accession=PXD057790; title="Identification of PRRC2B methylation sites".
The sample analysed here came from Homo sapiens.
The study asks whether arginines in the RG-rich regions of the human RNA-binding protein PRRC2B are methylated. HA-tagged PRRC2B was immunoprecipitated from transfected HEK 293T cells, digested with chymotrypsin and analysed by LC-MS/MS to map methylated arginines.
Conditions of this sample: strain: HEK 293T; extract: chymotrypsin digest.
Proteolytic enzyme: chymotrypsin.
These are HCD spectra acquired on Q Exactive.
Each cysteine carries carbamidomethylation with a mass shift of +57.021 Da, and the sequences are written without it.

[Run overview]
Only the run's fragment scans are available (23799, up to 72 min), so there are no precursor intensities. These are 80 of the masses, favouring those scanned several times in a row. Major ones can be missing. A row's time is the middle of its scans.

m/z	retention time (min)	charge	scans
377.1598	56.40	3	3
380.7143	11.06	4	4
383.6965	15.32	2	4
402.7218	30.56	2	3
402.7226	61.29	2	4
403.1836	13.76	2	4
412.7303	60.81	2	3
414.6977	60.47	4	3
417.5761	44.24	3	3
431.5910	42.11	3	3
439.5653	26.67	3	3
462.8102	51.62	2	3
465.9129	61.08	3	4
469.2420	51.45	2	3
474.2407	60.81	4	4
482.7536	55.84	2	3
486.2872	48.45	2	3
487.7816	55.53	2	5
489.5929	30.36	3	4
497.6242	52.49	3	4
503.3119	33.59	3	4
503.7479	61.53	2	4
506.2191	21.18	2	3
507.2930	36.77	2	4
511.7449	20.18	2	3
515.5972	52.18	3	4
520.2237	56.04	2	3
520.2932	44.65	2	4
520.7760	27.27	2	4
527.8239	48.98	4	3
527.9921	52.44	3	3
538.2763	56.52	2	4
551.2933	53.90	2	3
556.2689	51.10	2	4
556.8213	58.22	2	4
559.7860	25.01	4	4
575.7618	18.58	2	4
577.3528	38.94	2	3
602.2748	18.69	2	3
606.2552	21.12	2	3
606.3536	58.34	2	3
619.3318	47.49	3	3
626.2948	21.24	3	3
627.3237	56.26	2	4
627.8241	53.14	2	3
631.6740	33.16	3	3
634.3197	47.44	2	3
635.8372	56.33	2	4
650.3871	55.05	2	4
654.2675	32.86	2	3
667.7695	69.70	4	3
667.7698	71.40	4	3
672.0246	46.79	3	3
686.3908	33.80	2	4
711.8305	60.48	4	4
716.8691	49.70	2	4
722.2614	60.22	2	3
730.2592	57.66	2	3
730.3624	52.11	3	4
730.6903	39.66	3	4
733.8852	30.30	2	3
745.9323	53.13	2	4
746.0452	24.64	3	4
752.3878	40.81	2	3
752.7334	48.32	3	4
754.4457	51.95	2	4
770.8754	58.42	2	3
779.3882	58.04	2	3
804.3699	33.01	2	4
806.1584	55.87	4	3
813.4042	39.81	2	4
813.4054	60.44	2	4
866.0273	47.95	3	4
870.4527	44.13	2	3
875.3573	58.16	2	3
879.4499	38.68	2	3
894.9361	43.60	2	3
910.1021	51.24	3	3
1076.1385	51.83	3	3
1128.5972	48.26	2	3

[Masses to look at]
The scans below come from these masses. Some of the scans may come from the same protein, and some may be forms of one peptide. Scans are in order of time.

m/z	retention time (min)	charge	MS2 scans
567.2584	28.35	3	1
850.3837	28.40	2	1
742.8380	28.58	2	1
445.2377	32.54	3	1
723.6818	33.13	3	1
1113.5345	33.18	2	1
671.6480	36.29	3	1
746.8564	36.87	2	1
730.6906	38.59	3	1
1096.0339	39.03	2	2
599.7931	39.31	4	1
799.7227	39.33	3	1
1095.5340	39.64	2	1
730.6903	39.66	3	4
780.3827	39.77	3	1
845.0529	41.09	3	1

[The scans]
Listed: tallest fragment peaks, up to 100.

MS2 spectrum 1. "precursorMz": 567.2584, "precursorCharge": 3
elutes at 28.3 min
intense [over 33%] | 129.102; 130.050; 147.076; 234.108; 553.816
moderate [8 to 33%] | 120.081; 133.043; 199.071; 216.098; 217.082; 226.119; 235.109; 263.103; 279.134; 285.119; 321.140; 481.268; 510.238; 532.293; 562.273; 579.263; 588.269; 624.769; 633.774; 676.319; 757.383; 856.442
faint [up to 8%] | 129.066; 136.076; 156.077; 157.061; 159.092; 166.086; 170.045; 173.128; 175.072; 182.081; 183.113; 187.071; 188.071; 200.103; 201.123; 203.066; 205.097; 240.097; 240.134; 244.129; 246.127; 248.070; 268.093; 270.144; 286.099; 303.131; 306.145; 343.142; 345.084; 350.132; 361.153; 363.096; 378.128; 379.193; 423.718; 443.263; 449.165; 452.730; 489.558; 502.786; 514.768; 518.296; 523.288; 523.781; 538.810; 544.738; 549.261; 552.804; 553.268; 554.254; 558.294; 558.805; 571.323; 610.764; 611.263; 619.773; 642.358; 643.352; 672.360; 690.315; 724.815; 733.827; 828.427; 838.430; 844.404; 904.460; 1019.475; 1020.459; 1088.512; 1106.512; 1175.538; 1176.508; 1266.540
Annotated peaks: immonium F (120.081) | y1-H2O (129.066) | y1-NH3 (130.050) | immonium C(cam) (133.043) | y1 (147.076) | SS-H2O internal (157.061) | IS-CO internal (173.128) | SS internal (175.072) | IS-H2O internal (183.113) | AD internal (187.071) | AQ internal (200.103) | IS internal (201.123) | DS internal (203.066) | y2-H2O (216.098) | y2-NH3 (217.082) | b2-H2O (226.119) | y2 (234.108) | DF-CO internal (235.109) | b2 (244.129) | SC internal (248.070) | DF internal (263.103) | y3-H2O (303.131) | y3 (321.140) | SCI-H2O internal (343.142) | DSC-H2O internal (345.084) | FDS internal (350.132) | SCI internal (361.153) | DSC internal (363.096) | DFD internal (378.128) | b7^2+ (379.193) | b4 (443.263) | ADFD internal (449.165) | b8^2+ (452.730) | b9^2+ (510.238) | b5 (571.323) | b11-H2O^2+ (624.769) | b11^2+ (633.774) | b6 (642.358) | b12^2+ (690.315) | b13^2+ (733.827) | b7 (757.383) | b8 (904.460) | b9 (1019.475) | b10 (1106.512) | b11 (1266.540)
Putative peptide: DKKAQADFDSCISSQ
Probability correct: 99%
Alternative assignments: none
Source protein: Protein PRRC2B (PRRC2B, Q5JSZ5)

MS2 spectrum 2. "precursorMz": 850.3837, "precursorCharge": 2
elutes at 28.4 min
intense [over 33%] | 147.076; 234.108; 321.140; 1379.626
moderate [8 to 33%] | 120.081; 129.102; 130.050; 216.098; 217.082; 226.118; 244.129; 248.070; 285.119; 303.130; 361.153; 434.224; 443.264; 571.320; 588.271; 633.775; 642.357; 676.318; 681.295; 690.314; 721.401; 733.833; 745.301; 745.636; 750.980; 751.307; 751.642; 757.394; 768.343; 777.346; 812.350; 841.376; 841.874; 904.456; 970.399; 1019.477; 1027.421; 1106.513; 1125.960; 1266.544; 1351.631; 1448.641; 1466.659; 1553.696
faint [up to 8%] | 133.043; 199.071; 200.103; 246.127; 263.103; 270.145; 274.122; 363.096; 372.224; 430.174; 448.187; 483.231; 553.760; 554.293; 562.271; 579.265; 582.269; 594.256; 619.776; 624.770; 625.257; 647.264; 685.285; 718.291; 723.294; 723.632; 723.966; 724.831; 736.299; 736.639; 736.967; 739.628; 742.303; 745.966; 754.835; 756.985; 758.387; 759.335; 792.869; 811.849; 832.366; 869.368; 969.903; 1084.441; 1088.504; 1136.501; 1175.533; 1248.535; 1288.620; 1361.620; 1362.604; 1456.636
Same neutral mass as scan 1, in a different charge state and at about the same time. Recurring here: that scan's b10, b11, b11^2+, b12^2+, b13^2+, y1, y2 and y3.
Annotated peaks: immonium F (120.081) | y1-NH3 (130.050) | immonium C(cam) (133.043) | y1 (147.076) | AQ internal (200.103) | y2-H2O (216.098) | y2-NH3 (217.082) | b2-H2O (226.118) | y2 (234.108) | b2 (244.129) | CI-CO internal (246.127) | SC internal (248.070) | DF internal (263.103) | CI internal (274.122) | y3-H2O (303.130) | y3 (321.140) | SCI internal (361.153) | DSC internal (363.096) | b3 (372.224) | y4 (434.224) | b4 (443.264) | SCIS internal (448.187) | b10^2+ (553.760) | b5-NH3 (554.293) | b5 (571.320) | y5 (594.256) | b11-H2O^2+ (624.770) | b11-NH3^2+ (625.257) | b11^2+ (633.775) | b6 (642.357) | b12^2+ (690.314) | b13-H2O^2+ (724.831) | b13^2+ (733.833) | b14-H2O^2+ (768.343) | b14^2+ (777.346) | y14^2+ (792.869) | precursor-H2O^2+ (841.376) | precursor-NH3^2+ (841.874) | b8 (904.456) | b9 (1019.477) | b10-H2O (1088.504) | b10 (1106.513) | b11-H2O (1248.535) | b11 (1266.544) | a12 (1351.631) | b12-H2O (1361.620) | b12-NH3 (1362.604) | b12 (1379.626) | b13-H2O (1448.641) | y13 (1456.636) | b13 (1466.659) | b14 (1553.696)
Putative peptide: DKKAQADFDSCISSQ
Probability correct: 99%
Alternative assignments: none
Source protein: Protein PRRC2B (PRRC2B, Q5JSZ5)

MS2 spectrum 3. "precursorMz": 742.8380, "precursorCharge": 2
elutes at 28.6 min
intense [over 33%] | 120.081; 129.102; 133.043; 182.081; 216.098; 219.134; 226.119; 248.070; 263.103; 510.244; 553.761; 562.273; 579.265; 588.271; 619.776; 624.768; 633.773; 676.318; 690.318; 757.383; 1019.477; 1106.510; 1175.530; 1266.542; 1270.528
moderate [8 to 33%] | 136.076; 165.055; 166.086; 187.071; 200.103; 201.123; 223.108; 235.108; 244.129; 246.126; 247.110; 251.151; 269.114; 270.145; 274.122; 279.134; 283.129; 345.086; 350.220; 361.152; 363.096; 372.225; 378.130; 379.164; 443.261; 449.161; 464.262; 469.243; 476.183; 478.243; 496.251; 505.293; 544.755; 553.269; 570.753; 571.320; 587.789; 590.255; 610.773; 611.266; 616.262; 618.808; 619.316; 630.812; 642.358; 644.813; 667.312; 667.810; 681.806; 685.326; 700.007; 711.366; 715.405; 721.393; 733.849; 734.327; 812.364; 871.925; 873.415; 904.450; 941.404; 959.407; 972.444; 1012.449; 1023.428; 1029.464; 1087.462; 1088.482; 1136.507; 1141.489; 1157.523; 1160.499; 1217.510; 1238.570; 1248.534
Against scan 2, this peptide measures about 215.09 Da lighter. Shared peaks include scan 2's b6, b8, b9, b10, b10^2+, b11, b11^2+ and b12^2+. Moved by the same mass, divided by the ion's charge: that scan's y4 to 219.134 (y2 here), y5 to 379.164 (y3 here), y14^2+ to 685.326 (y12^2+ here).
Annotated peaks: immonium F (120.081) | immonium C(cam) (133.043) | AD internal (187.071) | AQ internal (200.103) | y2-H2O (201.123) | y2 (219.134) | b2-H2O (226.119) | DF-CO internal (235.108) | b2 (244.129) | CI-CO internal (246.126) | SC internal (248.070) | DF internal (263.103) | CI internal (274.122) | DSC-H2O internal (345.086) | y3-H2O (361.152) | DSC internal (363.096) | b3 (372.225) | DFD internal (378.130) | y3 (379.164) | b4 (443.261) | DSCI internal (476.183) | b9^2+ (510.244) | b10-H2O^2+ (544.755) | b10^2+ (553.761) | b5 (571.320) | b11-H2O^2+ (624.768) | b11^2+ (633.773) | b6 (642.358) | y12-H2O^2+ (676.318) | b12-NH3^2+ (681.806) | y12^2+ (685.326) | b12^2+ (690.318) | precursor-NH3^2+ (734.327) | b7 (757.383) | b8 (904.450) | b9 (1019.477) | b10 (1106.510) | b11-H2O (1248.534) | b11 (1266.542)
Putative peptide: DKKAQADFDSCIS
Probability correct: 99%
Alternative assignments: none
Source protein: Protein PRRC2B (PRRC2B, Q5JSZ5)

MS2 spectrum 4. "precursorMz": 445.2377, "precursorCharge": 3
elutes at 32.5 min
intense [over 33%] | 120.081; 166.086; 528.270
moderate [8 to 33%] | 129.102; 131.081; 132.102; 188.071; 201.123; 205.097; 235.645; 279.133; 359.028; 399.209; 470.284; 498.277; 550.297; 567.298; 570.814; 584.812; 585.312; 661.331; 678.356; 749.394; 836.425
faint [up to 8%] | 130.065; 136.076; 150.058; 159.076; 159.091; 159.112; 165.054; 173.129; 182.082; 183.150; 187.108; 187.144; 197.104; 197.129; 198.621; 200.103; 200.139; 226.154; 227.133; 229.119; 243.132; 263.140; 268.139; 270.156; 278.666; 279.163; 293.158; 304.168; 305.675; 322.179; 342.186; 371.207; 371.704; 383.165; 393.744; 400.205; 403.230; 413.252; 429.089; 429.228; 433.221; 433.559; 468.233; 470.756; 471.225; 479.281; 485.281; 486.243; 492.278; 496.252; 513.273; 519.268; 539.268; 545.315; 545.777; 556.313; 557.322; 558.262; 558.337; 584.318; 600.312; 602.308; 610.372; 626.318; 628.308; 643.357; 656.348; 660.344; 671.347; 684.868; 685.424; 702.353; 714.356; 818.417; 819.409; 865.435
Annotated peaks: immonium F (120.081) | SA-CO internal (131.081) | SA internal (159.076) | VS-CO internal (159.112) | y1 (166.086) | VS internal (187.108) | b2-NH3 (197.104) | AQ internal (200.103) | DL-CO internal (201.123) | DL internal (229.119) | b3-NH3 (268.139) | b7^2+ (293.158) | b4 (342.186) | b5 (399.209) | a6 (470.284) | b10^2+ (470.756) | b6 (498.277) | b11-H2O^2+ (519.268) | b11^2+ (528.270) | y4 (550.297) | b7-H2O (567.298) | b12^2+ (584.812) | b7 (585.312) | b8 (656.348) | y5-H2O (660.344) | y5-NH3 (661.331) | y5 (678.356) | y6 (749.394) | y7-H2O (818.417) | y7 (836.425)
Putative peptide: GRAGGVSAQRDLF
Probability correct: 99%
Alternative assignments: none
Source protein: Protein PRRC2B (PRRC2B, Q5JSZ5)

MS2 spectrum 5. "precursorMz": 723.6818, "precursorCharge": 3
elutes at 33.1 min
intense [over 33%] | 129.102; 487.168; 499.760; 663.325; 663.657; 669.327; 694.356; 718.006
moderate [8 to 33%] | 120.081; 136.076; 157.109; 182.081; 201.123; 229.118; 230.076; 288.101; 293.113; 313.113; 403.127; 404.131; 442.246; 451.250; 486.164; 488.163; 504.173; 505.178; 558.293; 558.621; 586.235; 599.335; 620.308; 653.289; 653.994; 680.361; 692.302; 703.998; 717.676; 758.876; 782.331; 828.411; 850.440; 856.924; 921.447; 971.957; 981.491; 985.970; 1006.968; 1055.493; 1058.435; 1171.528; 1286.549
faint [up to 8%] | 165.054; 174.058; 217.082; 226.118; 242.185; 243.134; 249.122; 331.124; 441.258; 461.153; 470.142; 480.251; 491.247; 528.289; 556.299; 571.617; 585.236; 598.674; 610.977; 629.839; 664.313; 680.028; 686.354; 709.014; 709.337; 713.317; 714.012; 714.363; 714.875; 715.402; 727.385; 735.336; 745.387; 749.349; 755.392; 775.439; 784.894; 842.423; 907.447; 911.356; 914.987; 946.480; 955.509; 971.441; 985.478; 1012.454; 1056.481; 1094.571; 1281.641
Annotated peaks: immonium F (120.081) | immonium Y (136.076) | y1 (182.081) | y2-H2O (293.113) | b5 (441.258) | b9^2+ (442.246) | b10-NH3^2+ (491.247) | b10^2+ (499.760) | b6 (528.289) | b11^2+ (556.299) | b12^2+ (629.839) | y5 (653.289) | b13^2+ (694.356) | y11-NH3^2+ (713.317) | precursor-H2O^3+ (717.676) | precursor-NH3^3+ (718.006) | b8 (727.385) | b14^2+ (758.876) | y6 (782.331) | b15-NH3^2+ (828.411) | b16-NH3^2+ (856.924) | b17-NH3^2+ (921.447) | y17^2+ (971.441) | b10-NH3 (981.491) | b18-H2O^2+ (985.478) | b18-NH3^2+ (985.970) | y18^2+ (1006.968) | y8 (1058.435) | b11-NH3 (1094.571) | y9 (1171.528) | y10 (1286.549)
Putative peptide: RAGGVSAQRDLFEERGEEY
Probability correct: 99%
Alternative assignments: none
Source protein: Protein PRRC2B (PRRC2B, Q5JSZ5)

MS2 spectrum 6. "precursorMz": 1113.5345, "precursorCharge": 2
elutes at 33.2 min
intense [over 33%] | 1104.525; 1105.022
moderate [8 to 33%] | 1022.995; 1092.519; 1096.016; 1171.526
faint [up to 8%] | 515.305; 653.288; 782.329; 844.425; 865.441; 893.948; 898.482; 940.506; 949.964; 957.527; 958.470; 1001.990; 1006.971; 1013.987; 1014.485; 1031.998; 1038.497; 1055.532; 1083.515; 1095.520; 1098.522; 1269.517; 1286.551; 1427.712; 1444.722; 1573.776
Compared with scan 5, the neutral mass is about 57.03 Da heavier. Shared peaks include that scan's y5, y6, y9, y10 and y18^2+.
Annotated peaks: y5 (653.288) | y6 (782.329) | b16^2+ (865.441) | b17^2+ (893.948) | b10 (940.506) | b18-NH3^2+ (949.964) | b18^2+ (958.470) | y18^2+ (1006.971) | b19-H2O^2+ (1013.987) | b19-NH3^2+ (1014.485) | b19^2+ (1022.995) | b11-NH3 (1038.497) | b11 (1055.532) | precursor-H2O^2+ (1104.525) | precursor-NH3^2+ (1105.022) | y9 (1171.526) | y10-NH3 (1269.517) | y10 (1286.551) | b14-NH3 (1427.712) | b14 (1444.722) | b15 (1573.776)
Putative peptide: GRAGGVSAQRDLFEERGEEY
Probability correct: 90%
Alternative assignments: none
Source protein: Protein PRRC2B (PRRC2B, Q5JSZ5)

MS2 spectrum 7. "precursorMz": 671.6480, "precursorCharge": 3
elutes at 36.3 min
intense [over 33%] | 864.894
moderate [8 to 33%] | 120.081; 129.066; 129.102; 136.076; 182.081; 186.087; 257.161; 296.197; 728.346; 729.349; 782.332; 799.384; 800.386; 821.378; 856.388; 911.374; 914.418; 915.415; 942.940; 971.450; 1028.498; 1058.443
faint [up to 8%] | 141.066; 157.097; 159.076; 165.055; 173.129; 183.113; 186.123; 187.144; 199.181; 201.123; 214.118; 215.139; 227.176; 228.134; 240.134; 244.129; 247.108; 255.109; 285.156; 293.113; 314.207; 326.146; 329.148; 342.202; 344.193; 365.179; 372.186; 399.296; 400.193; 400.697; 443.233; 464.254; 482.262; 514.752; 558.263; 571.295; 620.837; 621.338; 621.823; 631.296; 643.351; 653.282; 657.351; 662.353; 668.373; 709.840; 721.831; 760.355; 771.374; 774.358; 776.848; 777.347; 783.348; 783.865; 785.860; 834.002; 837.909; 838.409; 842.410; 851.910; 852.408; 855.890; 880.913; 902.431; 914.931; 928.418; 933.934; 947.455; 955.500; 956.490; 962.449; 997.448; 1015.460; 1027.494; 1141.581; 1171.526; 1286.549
Relative to scan 5, this peptide measures about 156.10 Da lighter. Shared peaks include that scan's y1, y5, y6, y8, y9, y10 and y17^2+. Shifted by that mass: that scan's b5 to 285.156 (b4 here), b6 to 372.186 (b5 here).
Annotated peaks: immonium F (120.081) | b2 (129.066) | GV-CO internal (129.102) | immonium Y (136.076) | SA-H2O internal (141.066) | GV internal (157.097) | SA internal (159.076) | y1 (182.081) | b3 (186.087) | GGV internal (214.118) | GVS internal (244.129) | a4 (257.161) | b4 (285.156) | y2-H2O (293.113) | a5 (344.193) | b5 (372.186) | QRD internal (400.193) | SAQR internal (443.233) | y5 (653.282) | y11^2+ (721.831) | y12-H2O^2+ (776.848) | y12-NH3^2+ (777.347) | y6 (782.332) | y12^2+ (785.860) | y13^2+ (821.378) | b9 (842.410) | b16^2+ (851.910) | b16^2+ iso1 (852.408) | y14-H2O^2+ (855.890) | y14-NH3^2+ (856.388) | y14^2+ (864.894) | y7 (911.374) | y16-H2O^2+ (933.934) | y16^2+ (942.940) | b10 (955.500) | y17-H2O^2+ (962.449) | y17^2+ (971.450) | y8 (1058.443) | y9 (1171.526) | y10 (1286.549)
Putative peptide: AGGVSAQRDLFEERGEEY
Probability correct: 99%
Alternative assignments: none
Source protein: Protein PRRC2B (PRRC2B, Q5JSZ5)

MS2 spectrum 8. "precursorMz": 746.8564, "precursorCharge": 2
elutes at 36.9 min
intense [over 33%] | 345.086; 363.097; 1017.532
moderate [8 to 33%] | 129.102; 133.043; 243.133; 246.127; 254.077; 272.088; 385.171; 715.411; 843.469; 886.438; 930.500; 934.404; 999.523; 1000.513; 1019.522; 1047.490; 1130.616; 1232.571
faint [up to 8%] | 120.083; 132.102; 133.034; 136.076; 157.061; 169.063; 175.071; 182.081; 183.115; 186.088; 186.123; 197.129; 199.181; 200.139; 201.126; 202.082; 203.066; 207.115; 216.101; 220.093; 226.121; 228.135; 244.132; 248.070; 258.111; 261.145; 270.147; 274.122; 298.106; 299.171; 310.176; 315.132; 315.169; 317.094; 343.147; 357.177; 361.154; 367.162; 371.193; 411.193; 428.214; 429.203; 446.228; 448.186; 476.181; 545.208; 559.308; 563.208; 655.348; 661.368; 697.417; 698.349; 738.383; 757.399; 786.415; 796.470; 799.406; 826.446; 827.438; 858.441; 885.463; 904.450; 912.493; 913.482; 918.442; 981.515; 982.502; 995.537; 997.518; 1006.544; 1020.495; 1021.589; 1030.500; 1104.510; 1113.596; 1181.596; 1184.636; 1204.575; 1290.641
Annotated peaks: y1 (132.102) | immonium C(cam) (133.043) | a2 (175.071) | GQ internal (186.088) | b2 (203.066) | y2-H2O (243.133) | CI-CO internal (246.127) | SC internal (248.070) | y2 (261.145) | CI internal (274.122) | IGQ internal (299.171) | GQE internal (315.132) | b3-H2O (345.086) | SCI internal (361.154) | b3 (363.097) | y3-H2O (371.193) | y4-H2O (428.214) | y4 (446.228) | a4 (448.186) | b4 (476.181) | y5 (559.308) | b5 (563.208) | y6 (715.411) | y7-NH3 (826.446) | y7 (843.469) | y8-H2O (912.493) | y8-NH3 (913.482) | y8 (930.500) | b8 (934.404) | y9-H2O (999.523) | y9-NH3 (1000.513) | y9 (1017.532) | b9 (1047.490) | b10 (1104.510) | y10-NH3 (1113.596) | y10 (1130.616) | a11 (1204.575) | b11 (1232.571) | y11 (1290.641)
Putative peptide: DSCISSQRIGQEL
Probability correct: 99%
Alternative assignments: none
Source protein: Protein PRRC2B (PRRC2B, Q5JSZ5)

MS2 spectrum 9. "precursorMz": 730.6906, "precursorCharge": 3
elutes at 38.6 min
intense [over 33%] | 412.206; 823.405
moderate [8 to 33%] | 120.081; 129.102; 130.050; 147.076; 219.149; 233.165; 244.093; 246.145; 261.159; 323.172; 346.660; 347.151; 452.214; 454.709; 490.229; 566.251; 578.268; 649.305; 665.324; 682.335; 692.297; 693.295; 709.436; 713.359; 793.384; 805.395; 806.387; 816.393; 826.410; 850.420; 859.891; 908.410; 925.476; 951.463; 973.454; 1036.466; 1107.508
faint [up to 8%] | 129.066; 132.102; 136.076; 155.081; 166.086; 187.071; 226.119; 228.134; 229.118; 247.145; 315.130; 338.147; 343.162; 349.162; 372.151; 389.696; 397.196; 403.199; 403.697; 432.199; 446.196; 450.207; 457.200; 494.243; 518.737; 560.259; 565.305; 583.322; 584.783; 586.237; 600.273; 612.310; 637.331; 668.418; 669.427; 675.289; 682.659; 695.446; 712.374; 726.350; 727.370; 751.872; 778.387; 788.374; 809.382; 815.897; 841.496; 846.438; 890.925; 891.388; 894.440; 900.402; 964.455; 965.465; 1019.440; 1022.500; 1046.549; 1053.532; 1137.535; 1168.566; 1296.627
Annotated peaks: immonium F (120.081) | AG internal (129.066) | y1 (132.102) | PG internal (155.081) | DA internal (187.071) | PQ internal (226.119) | y2-H2O (228.134) | y2-NH3 (229.118) | a2 (233.165) | EN internal (244.093) | y2 (246.145) | b2 (261.159) | QDA internal (315.130) | PPQ internal (323.172) | ENV internal (343.162) | PGGH internal (349.162) | QEN internal (372.151) | y8-H2O^2+ (403.199) | y8-NH3^2+ (403.697) | y8^2+ (412.206) | PGGHT internal (450.207) | PPQE internal (452.214) | y12-H2O^2+ (560.259) | PGGHTQ internal (578.268) | b5 (583.322) | y5 (612.310) | PPQENV internal (665.324) | y7 (726.350) | y8-H2O (805.395) | b7-NH3 (809.382) | y8 (823.405) | b7 (826.410) | y17-NH3^2+ (859.891) | y9 (894.440) | y18-NH3^2+ (908.410) | b8 (925.476) | y10 (951.463) | b19-NH3^2+ (964.455) | y11 (1022.500) | b9 (1053.532) | y12 (1137.535) | b10 (1168.566) | b12 (1296.627)
Putative peptide: LFPPQENVQDAGAPGGHTQNL
Probability correct: 99%
Alternative assignments: none
Source protein: Protein PRRC2B (PRRC2B, Q5JSZ5)

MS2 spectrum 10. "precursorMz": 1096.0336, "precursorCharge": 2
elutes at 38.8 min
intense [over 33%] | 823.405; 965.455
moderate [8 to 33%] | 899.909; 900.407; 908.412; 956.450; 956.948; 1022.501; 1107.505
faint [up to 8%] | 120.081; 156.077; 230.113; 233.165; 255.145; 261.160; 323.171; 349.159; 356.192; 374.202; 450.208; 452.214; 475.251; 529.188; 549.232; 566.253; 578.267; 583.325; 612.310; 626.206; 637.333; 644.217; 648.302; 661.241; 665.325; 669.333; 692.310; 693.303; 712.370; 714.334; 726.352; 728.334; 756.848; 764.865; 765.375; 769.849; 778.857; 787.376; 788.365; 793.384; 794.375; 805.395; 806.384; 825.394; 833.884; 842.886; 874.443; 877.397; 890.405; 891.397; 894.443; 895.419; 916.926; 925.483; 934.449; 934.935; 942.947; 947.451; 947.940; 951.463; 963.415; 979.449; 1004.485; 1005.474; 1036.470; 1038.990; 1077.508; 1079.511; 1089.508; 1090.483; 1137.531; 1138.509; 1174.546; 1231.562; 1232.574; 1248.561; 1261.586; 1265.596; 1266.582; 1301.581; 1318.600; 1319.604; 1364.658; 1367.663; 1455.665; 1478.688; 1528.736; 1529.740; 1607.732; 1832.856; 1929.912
Annotated peaks: immonium F (120.081) | TQ internal (230.113) | a2 (233.165) | b2 (261.160) | PPQ internal (323.171) | PGGH internal (349.159) | y3-H2O (356.192) | y3 (374.202) | PGGHT internal (450.208) | PPQE internal (452.214) | y4 (475.251) | PPQEN internal (566.253) | PGGHTQ internal (578.267) | b5 (583.325) | y5 (612.310) | PPQENV internal (665.325) | y6 (669.333) | b6 (712.370) | y7 (726.352) | y8-H2O (805.395) | y8-NH3 (806.384) | y8 (823.405) | y9 (894.443) | y18-NH3^2+ (908.412) | y18^2+ (916.926) | b8 (925.483) | y10-NH3 (934.449) | y10 (951.463) | y19-H2O^2+ (956.450) | y19-NH3^2+ (956.948) | y19^2+ (965.455) | y11-H2O (1004.485) | y11-NH3 (1005.474) | y11 (1022.501) | y20^2+ (1038.990) | y12 (1137.531) | y13-NH3 (1248.561) | y13 (1265.596) | y14 (1364.658) | b13 (1367.663) | y15 (1478.688) | y16 (1607.732) | y18 (1832.856) | y19 (1929.912)
Putative peptide: LFPPQENVQDAGAPGGHTQNL with an M+1 precursor
Probability correct: 99%
Alternative assignments: none
Source protein: Protein PRRC2B (PRRC2B, Q5JSZ5)

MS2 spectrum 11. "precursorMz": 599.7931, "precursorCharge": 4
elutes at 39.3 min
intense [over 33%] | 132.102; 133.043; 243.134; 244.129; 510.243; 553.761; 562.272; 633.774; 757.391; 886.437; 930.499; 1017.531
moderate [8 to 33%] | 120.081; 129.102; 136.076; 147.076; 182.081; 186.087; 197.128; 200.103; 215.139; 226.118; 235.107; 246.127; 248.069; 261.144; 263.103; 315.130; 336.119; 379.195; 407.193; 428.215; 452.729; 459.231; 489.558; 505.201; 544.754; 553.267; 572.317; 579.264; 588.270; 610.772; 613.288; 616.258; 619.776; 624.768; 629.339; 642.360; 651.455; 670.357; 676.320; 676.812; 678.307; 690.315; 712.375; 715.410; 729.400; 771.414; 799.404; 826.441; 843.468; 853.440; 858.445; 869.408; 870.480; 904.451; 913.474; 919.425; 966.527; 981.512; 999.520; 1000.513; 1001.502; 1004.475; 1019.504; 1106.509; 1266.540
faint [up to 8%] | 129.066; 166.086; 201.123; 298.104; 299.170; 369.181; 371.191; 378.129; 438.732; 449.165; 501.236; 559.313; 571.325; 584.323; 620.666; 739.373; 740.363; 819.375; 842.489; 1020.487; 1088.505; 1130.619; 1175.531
Against scan 1, this peptide measures about 696.39 Da heavier. The peaks in common include scan 1's b7^2+, b8, b8^2+, b9^2+, b10, b11, b11^2+ and b12^2+. Shifted by that mass: scan 1's y1 to 843.468 (y7 here), y2 to 930.499 (y8 here), y3 to 1017.531 (y9 here).
Annotated peaks: immonium F (120.081) | y1 (132.102) | immonium C(cam) (133.043) | GQ internal (186.087) | AQ internal (200.103) | IS internal (201.123) | b2-H2O (226.118) | DF-CO internal (235.107) | y2-H2O (243.134) | b2 (244.129) | SC internal (248.069) | y2 (261.144) | DF internal (263.103) | IGQ internal (299.170) | QAD internal (315.130) | y3-H2O (371.191) | DFD internal (378.129) | b7^2+ (379.195) | y4-H2O (428.215) | ADFD internal (449.165) | b8^2+ (452.729) | SSQR internal (459.231) | b13^3+ (489.558) | b9-H2O^2+ (501.236) | b9^2+ (510.243) | b10-H2O^2+ (544.754) | b10^2+ (553.761) | y5 (559.313) | b5 (571.325) | b16^3+ (613.288) | b11-H2O^2+ (624.768) | b11^2+ (633.774) | b6 (642.360) | b12^2+ (690.315) | y6 (715.410) | b7-H2O (739.373) | b7-NH3 (740.363) | y7-NH3 (826.441) | y7 (843.468) | b8-H2O (886.437) | b8 (904.451) | y8-NH3 (913.474) | b16^2+ (919.425) | y8 (930.499) | y9-H2O (999.520) | y9-NH3 (1000.513) | b18^2+ (1004.475) | y9 (1017.531) | b10-H2O (1088.505) | b10 (1106.509) | y10 (1130.619) | b11 (1266.540)
Putative peptide: DKKAQADFDSCISSQRIGQEL
Probability correct: 98%
Alternative assignments: none
Source protein: Protein PRRC2B (PRRC2B, Q5JSZ5)

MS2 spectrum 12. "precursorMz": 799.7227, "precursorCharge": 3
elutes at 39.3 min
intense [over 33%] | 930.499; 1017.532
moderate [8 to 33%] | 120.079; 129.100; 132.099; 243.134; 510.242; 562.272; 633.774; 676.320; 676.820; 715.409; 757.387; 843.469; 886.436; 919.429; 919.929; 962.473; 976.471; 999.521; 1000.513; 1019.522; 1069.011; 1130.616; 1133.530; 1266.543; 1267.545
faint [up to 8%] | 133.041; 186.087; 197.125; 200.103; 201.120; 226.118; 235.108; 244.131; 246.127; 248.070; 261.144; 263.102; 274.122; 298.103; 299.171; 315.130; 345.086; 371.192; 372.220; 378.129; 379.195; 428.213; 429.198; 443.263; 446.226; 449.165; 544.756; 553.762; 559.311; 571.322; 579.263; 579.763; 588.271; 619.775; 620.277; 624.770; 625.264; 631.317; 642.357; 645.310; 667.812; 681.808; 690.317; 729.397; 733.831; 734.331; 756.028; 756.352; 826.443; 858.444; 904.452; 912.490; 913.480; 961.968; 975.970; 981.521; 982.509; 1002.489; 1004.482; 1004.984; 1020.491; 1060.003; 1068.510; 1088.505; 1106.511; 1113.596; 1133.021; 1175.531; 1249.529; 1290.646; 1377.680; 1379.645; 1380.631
Annotated peaks: immonium F (120.079) | y1 (132.099) | GQ internal (186.087) | AQ internal (200.103) | b2-H2O (226.118) | DF-CO internal (235.108) | y2-H2O (243.134) | b2 (244.131) | CI-CO internal (246.127) | SC internal (248.070) | y2 (261.144) | DF internal (263.102) | CI internal (274.122) | IGQ internal (299.171) | QAD internal (315.130) | y3-H2O (371.192) | b3 (372.220) | DFD internal (378.129) | b7^2+ (379.195) | y4-H2O (428.213) | y4-NH3 (429.198) | b4 (443.263) | y4 (446.226) | ADFD internal (449.165) | b9^2+ (510.242) | b10-H2O^2+ (544.756) | b10^2+ (553.762) | y5 (559.311) | b5 (571.322) | b11-H2O^2+ (624.770) | b11-NH3^2+ (625.264) | b11^2+ (633.774) | b6 (642.357) | b12-NH3^2+ (681.808) | b12^2+ (690.317) | y6 (715.409) | b13^2+ (733.831) | b13^2+ iso1 (734.331) | b7 (757.387) | y7-NH3 (826.443) | y7 (843.469) | b8-H2O (886.436) | b8 (904.452) | y8-H2O (912.490) | y8-NH3 (913.480) | b16^2+ (919.429) | b16^2+ iso1 (919.929) | y8 (930.499) | b17^2+ (975.970) | b17^2+ iso1 (976.471) | y9-H2O (999.521) | y9-NH3 (1000.513) | b18^2+ (1004.482) | b18^2+ iso1 (1004.984) | y9 (1017.532) | b19-NH3^2+ (1060.003) | b19^2+ (1068.510) | b19^2+ iso1 (1069.011) | b10-H2O (1088.505) | b10 (1106.511) | y10-NH3 (1113.596) | y10 (1130.616) | b20^2+ (1133.021) | b20^2+ iso1 (1133.530) | b11 (1266.543) | b11 iso1 (1267.545) | y11 (1290.646) | y12 (1377.680)
Putative peptide: DKKAQADFDSCISSQRIGQEL with an M+1 precursor
Probability correct: 99%
Alternative assignments: none
Source protein: Protein PRRC2B (PRRC2B, Q5JSZ5)

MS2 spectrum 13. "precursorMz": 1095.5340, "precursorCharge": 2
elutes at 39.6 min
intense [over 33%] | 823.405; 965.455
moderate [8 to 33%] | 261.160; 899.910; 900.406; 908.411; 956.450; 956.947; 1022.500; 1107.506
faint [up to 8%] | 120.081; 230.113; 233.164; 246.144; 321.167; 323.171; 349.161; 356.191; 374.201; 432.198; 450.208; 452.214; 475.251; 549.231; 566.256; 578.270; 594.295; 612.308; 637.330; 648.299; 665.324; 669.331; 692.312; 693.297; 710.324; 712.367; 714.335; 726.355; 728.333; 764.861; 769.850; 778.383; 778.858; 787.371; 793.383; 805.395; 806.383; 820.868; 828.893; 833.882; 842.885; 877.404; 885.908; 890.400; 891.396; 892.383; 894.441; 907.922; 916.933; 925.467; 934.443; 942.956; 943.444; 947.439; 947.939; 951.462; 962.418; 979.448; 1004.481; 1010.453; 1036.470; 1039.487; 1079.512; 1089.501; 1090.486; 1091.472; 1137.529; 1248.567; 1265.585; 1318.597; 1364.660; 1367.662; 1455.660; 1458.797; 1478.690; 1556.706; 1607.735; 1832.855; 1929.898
The same neutral mass as scan 9, in a different charge state. Recurring here: scan 9's y2, y5, y7, y8, y9, y10, y11 and y12.
Annotated peaks: immonium F (120.081) | TQ internal (230.113) | a2 (233.164) | y2 (246.144) | b2 (261.160) | PPQ internal (323.171) | PGGH internal (349.161) | y3-H2O (356.191) | y3 (374.201) | PGGHT internal (450.208) | PPQE internal (452.214) | y4 (475.251) | PPQEN internal (566.256) | PGGHTQ internal (578.270) | y5-H2O (594.295) | y5 (612.308) | PPQENV internal (665.324) | y6 (669.331) | b6 (712.367) | y7 (726.355) | y8-H2O (805.395) | y8-NH3 (806.383) | y8 (823.405) | y9-NH3 (877.404) | y9 (894.441) | y18-H2O^2+ (907.922) | y18-NH3^2+ (908.411) | y18^2+ (916.933) | b8 (925.467) | y10-NH3 (934.443) | y10 (951.462) | y19-H2O^2+ (956.450) | y19-NH3^2+ (956.947) | y19^2+ (965.455) | y11-H2O (1004.481) | y11 (1022.500) | y12 (1137.529) | y13-NH3 (1248.567) | y13 (1265.585) | y14 (1364.660) | b13 (1367.662) | y15 (1478.690) | y16 (1607.735) | y18 (1832.855) | y19 (1929.898)
Putative peptide: LFPPQENVQDAGAPGGHTQNL
Probability correct: 99%
Alternative assignments: none
Source protein: Protein PRRC2B (PRRC2B, Q5JSZ5)

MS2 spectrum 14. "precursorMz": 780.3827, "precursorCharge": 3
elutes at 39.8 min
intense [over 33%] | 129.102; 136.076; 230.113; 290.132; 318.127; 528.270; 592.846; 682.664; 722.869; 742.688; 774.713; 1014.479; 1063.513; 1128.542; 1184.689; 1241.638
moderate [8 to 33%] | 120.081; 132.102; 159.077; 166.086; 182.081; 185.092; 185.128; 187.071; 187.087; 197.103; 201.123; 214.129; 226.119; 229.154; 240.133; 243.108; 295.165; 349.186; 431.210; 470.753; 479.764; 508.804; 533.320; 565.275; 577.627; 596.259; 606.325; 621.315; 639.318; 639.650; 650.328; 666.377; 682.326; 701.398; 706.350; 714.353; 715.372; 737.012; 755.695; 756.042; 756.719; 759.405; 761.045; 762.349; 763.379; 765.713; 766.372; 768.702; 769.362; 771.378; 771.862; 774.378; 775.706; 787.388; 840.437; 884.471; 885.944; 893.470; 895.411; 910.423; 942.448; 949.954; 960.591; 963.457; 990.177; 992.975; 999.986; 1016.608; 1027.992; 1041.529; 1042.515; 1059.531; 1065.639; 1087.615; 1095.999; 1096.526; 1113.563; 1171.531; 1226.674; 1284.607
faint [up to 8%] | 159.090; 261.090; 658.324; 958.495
Compared with scan 6, this peptide measures about 113.07 Da heavier. Moved by the same mass, divided by the ion's charge: scan 6's y5 to 766.372 (y6 here), y6 to 895.411 (y7 here), y9 to 1284.607 (y10 here), y18^2+ to 1063.513 (y19^2+ here).
Annotated peaks: immonium F (120.081) | y1 (132.102) | immonium Y (136.076) | b2-NH3 (197.103) | b2 (214.129) | y2 (295.165) | b10^2+ (470.753) | b11^2+ (528.270) | b8-NH3 (639.318) | b14-NH3^2+ (714.353) | b14^2+ (722.869) | y6 (766.372) | y12-H2O^2+ (769.362) | precursor-H2O^3+ (774.378) | precursor-NH3^3+ (774.713) | b15^2+ (787.388) | y7 (895.411) | b18-NH3^2+ (949.954) | b19-NH3^2+ (1014.479) | y18^2+ (1027.992) | y19^2+ (1063.513) | y9 (1171.531) | y10 (1284.607)
Putative peptide: GRAGGVSAQRDLFEERGEEYL
Probability correct: 90%
Alternative assignments: none
Source protein: Protein PRRC2B (PRRC2B, Q5JSZ5)

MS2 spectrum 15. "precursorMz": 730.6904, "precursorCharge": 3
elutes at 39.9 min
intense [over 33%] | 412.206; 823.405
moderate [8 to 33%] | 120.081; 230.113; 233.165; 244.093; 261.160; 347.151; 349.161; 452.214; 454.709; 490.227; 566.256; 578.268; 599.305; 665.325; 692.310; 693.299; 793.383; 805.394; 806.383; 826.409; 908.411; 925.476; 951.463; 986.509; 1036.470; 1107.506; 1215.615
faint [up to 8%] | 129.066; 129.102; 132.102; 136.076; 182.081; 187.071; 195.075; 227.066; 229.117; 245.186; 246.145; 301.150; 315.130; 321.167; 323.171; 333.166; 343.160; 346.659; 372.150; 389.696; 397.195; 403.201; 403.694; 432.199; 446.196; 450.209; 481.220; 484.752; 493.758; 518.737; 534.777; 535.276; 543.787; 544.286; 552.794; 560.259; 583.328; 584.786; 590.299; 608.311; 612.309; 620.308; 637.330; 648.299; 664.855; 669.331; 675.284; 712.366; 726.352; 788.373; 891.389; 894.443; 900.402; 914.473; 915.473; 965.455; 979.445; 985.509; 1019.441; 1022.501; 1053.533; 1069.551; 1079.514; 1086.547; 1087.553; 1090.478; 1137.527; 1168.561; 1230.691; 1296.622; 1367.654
Same precursor as scan 9. The peaks in common include that scan's y5, y7, y8, y8^2+, y9, y10, y11 and y12.
Annotated peaks: immonium F (120.081) | AG internal (129.066) | y1 (132.102) | DA internal (187.071) | y2-NH3 (229.117) | a2 (233.165) | EN internal (244.093) | y2 (246.145) | b2 (261.160) | QDA internal (315.130) | PPQ internal (323.171) | ENV internal (343.160) | PGGH internal (349.161) | QEN internal (372.150) | y8-H2O^2+ (403.201) | y8-NH3^2+ (403.694) | y8^2+ (412.206) | PGGHT internal (450.209) | PPQE internal (452.214) | y12-H2O^2+ (560.259) | PPQEN internal (566.256) | PGGHTQ internal (578.268) | b5 (583.328) | y5 (612.309) | PPQENV internal (665.325) | y6 (669.331) | b6 (712.366) | y7 (726.352) | y8-H2O (805.394) | y8-NH3 (806.383) | y8 (823.405) | b7 (826.409) | y9 (894.443) | y18-NH3^2+ (908.411) | b8 (925.476) | y10 (951.463) | y19^2+ (965.455) | y11 (1022.501) | b9 (1053.533) | y12 (1137.527) | b10 (1168.561) | b12 (1296.622) | b13 (1367.654)
Putative peptide: LFPPQENVQDAGAPGGHTQNL
Probability correct: 99%
Alternative assignments: none
Source protein: Protein PRRC2B (PRRC2B, Q5JSZ5)
Looks chimeric with: TQALDRQTATQLL (2+, m/z 729.90): b2 (230.113) | y2 (245.186) | b3 (301.150) | b8 (914.473) | b9 (985.509) | b10 (1086.547)

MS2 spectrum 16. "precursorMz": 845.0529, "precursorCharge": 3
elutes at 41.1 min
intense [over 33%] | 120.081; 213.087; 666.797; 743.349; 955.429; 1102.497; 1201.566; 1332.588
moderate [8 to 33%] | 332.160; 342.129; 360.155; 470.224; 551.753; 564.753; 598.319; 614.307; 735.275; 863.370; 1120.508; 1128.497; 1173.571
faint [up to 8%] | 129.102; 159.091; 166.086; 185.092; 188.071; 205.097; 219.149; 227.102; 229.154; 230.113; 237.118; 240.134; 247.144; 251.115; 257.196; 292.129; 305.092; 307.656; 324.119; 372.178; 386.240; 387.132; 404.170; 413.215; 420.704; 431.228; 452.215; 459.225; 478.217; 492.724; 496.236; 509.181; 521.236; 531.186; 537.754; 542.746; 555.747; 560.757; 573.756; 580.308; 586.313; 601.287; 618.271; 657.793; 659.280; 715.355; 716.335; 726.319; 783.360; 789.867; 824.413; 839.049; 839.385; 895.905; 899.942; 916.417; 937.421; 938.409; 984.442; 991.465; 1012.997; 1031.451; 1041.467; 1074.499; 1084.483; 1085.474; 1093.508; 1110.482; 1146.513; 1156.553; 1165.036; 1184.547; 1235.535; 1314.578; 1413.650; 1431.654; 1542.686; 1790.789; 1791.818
Annotated peaks: immonium F (120.081) | immonium W (159.091) | SP internal (185.092) | y1 (205.097) | PD internal (213.087) | FV-CO internal (219.149) | EP internal (227.102) | FV internal (247.144) | b4^2+ (251.115) | KK internal (257.196) | y2 (292.129) | CGS internal (305.092) | b5^2+ (307.656) | EPD-H2O internal (324.119) | EPD internal (342.129) | PDF internal (360.155) | b6^2+ (372.178) | EKK internal (386.240) | PEC internal (387.132) | b3 (404.170) | b7^2+ (420.704) | PDFV internal (459.225) | PDEK internal (470.224) | b8^2+ (478.217) | y8^2+ (496.236) | y4 (509.181) | PECGS internal (531.186) | b9-H2O^2+ (542.746) | b9^2+ (551.753) | y9^2+ (560.757) | a5 (586.313) | PDEKK internal (598.319) | b10^2+ (601.287) | b5 (614.307) | y10^2+ (618.271) | y11-H2O^2+ (657.793) | y11^2+ (666.797) | a6 (715.355) | y12^2+ (716.335) | b6-NH3 (726.319) | y6 (735.275) | b6 (743.349) | y13^2+ (789.867) | precursor-H2O^3+ (839.049) | precursor-NH3^3+ (839.385) | y7 (863.370) | y15^2+ (895.905) | b15^2+ (899.942) | b8-H2O (937.421) | b8-NH3 (938.409) | b8 (955.429) | y8 (991.465) | b17^2+ (1012.997) | a9 (1074.499) | b9-H2O (1084.483) | b9-NH3 (1085.474) | b9 (1102.497) | y9 (1120.508) | b20^2+ (1165.036) | a10 (1173.571) | b10-NH3 (1184.547) | b10 (1201.566) | y10 (1235.535) | y11-H2O (1314.578) | y11 (1332.588) | b12 (1413.650) | y12 (1431.654) | b13 (1542.686) | y15 (1790.789)
Putative peptide: RCSPLEPDFVPDEKKPECGSW
Probability correct: 99%
Alternative assignments: none
Source protein: Protein PRRC2B (PRRC2B, Q5JSZ5)

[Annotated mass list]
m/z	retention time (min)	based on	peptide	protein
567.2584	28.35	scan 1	DKKAQADFDSCISSQ	PRRC2B
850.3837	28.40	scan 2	DKKAQADFDSCISSQ	PRRC2B
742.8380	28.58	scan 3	DKKAQADFDSCIS	PRRC2B
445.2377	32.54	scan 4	GRAGGVSAQRDLF	PRRC2B
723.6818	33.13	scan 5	RAGGVSAQRDLFEERGEEY	PRRC2B
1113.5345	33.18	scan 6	GRAGGVSAQRDLFEERGEEY	PRRC2B
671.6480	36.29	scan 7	AGGVSAQRDLFEERGEEY	PRRC2B
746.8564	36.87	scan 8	DSCISSQRIGQEL	PRRC2B
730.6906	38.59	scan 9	LFPPQENVQDAGAPGGHTQNL	PRRC2B
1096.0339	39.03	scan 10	LFPPQENVQDAGAPGGHTQNL with an M+1 precursor	PRRC2B
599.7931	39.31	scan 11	DKKAQADFDSCISSQRIGQEL	PRRC2B
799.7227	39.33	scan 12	DKKAQADFDSCISSQRIGQEL with an M+1 precursor	PRRC2B
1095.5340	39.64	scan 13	LFPPQENVQDAGAPGGHTQNL	PRRC2B
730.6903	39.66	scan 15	LFPPQENVQDAGAPGGHTQNL	PRRC2B
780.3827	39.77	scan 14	GRAGGVSAQRDLFEERGEEYL	PRRC2B
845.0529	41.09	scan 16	RCSPLEPDFVPDEKKPECGSW	PRRC2B

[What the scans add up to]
- Scans 1, 2, 3, 4, 5, 6, 7, 8, 9, 10, 11, 12, 13, 14, 15 and 16: 11 peptides of Protein PRRC2B (PRRC2B, Q5JSZ5). These scans cover residues 785-805 and 809-871 of its 2229 residues.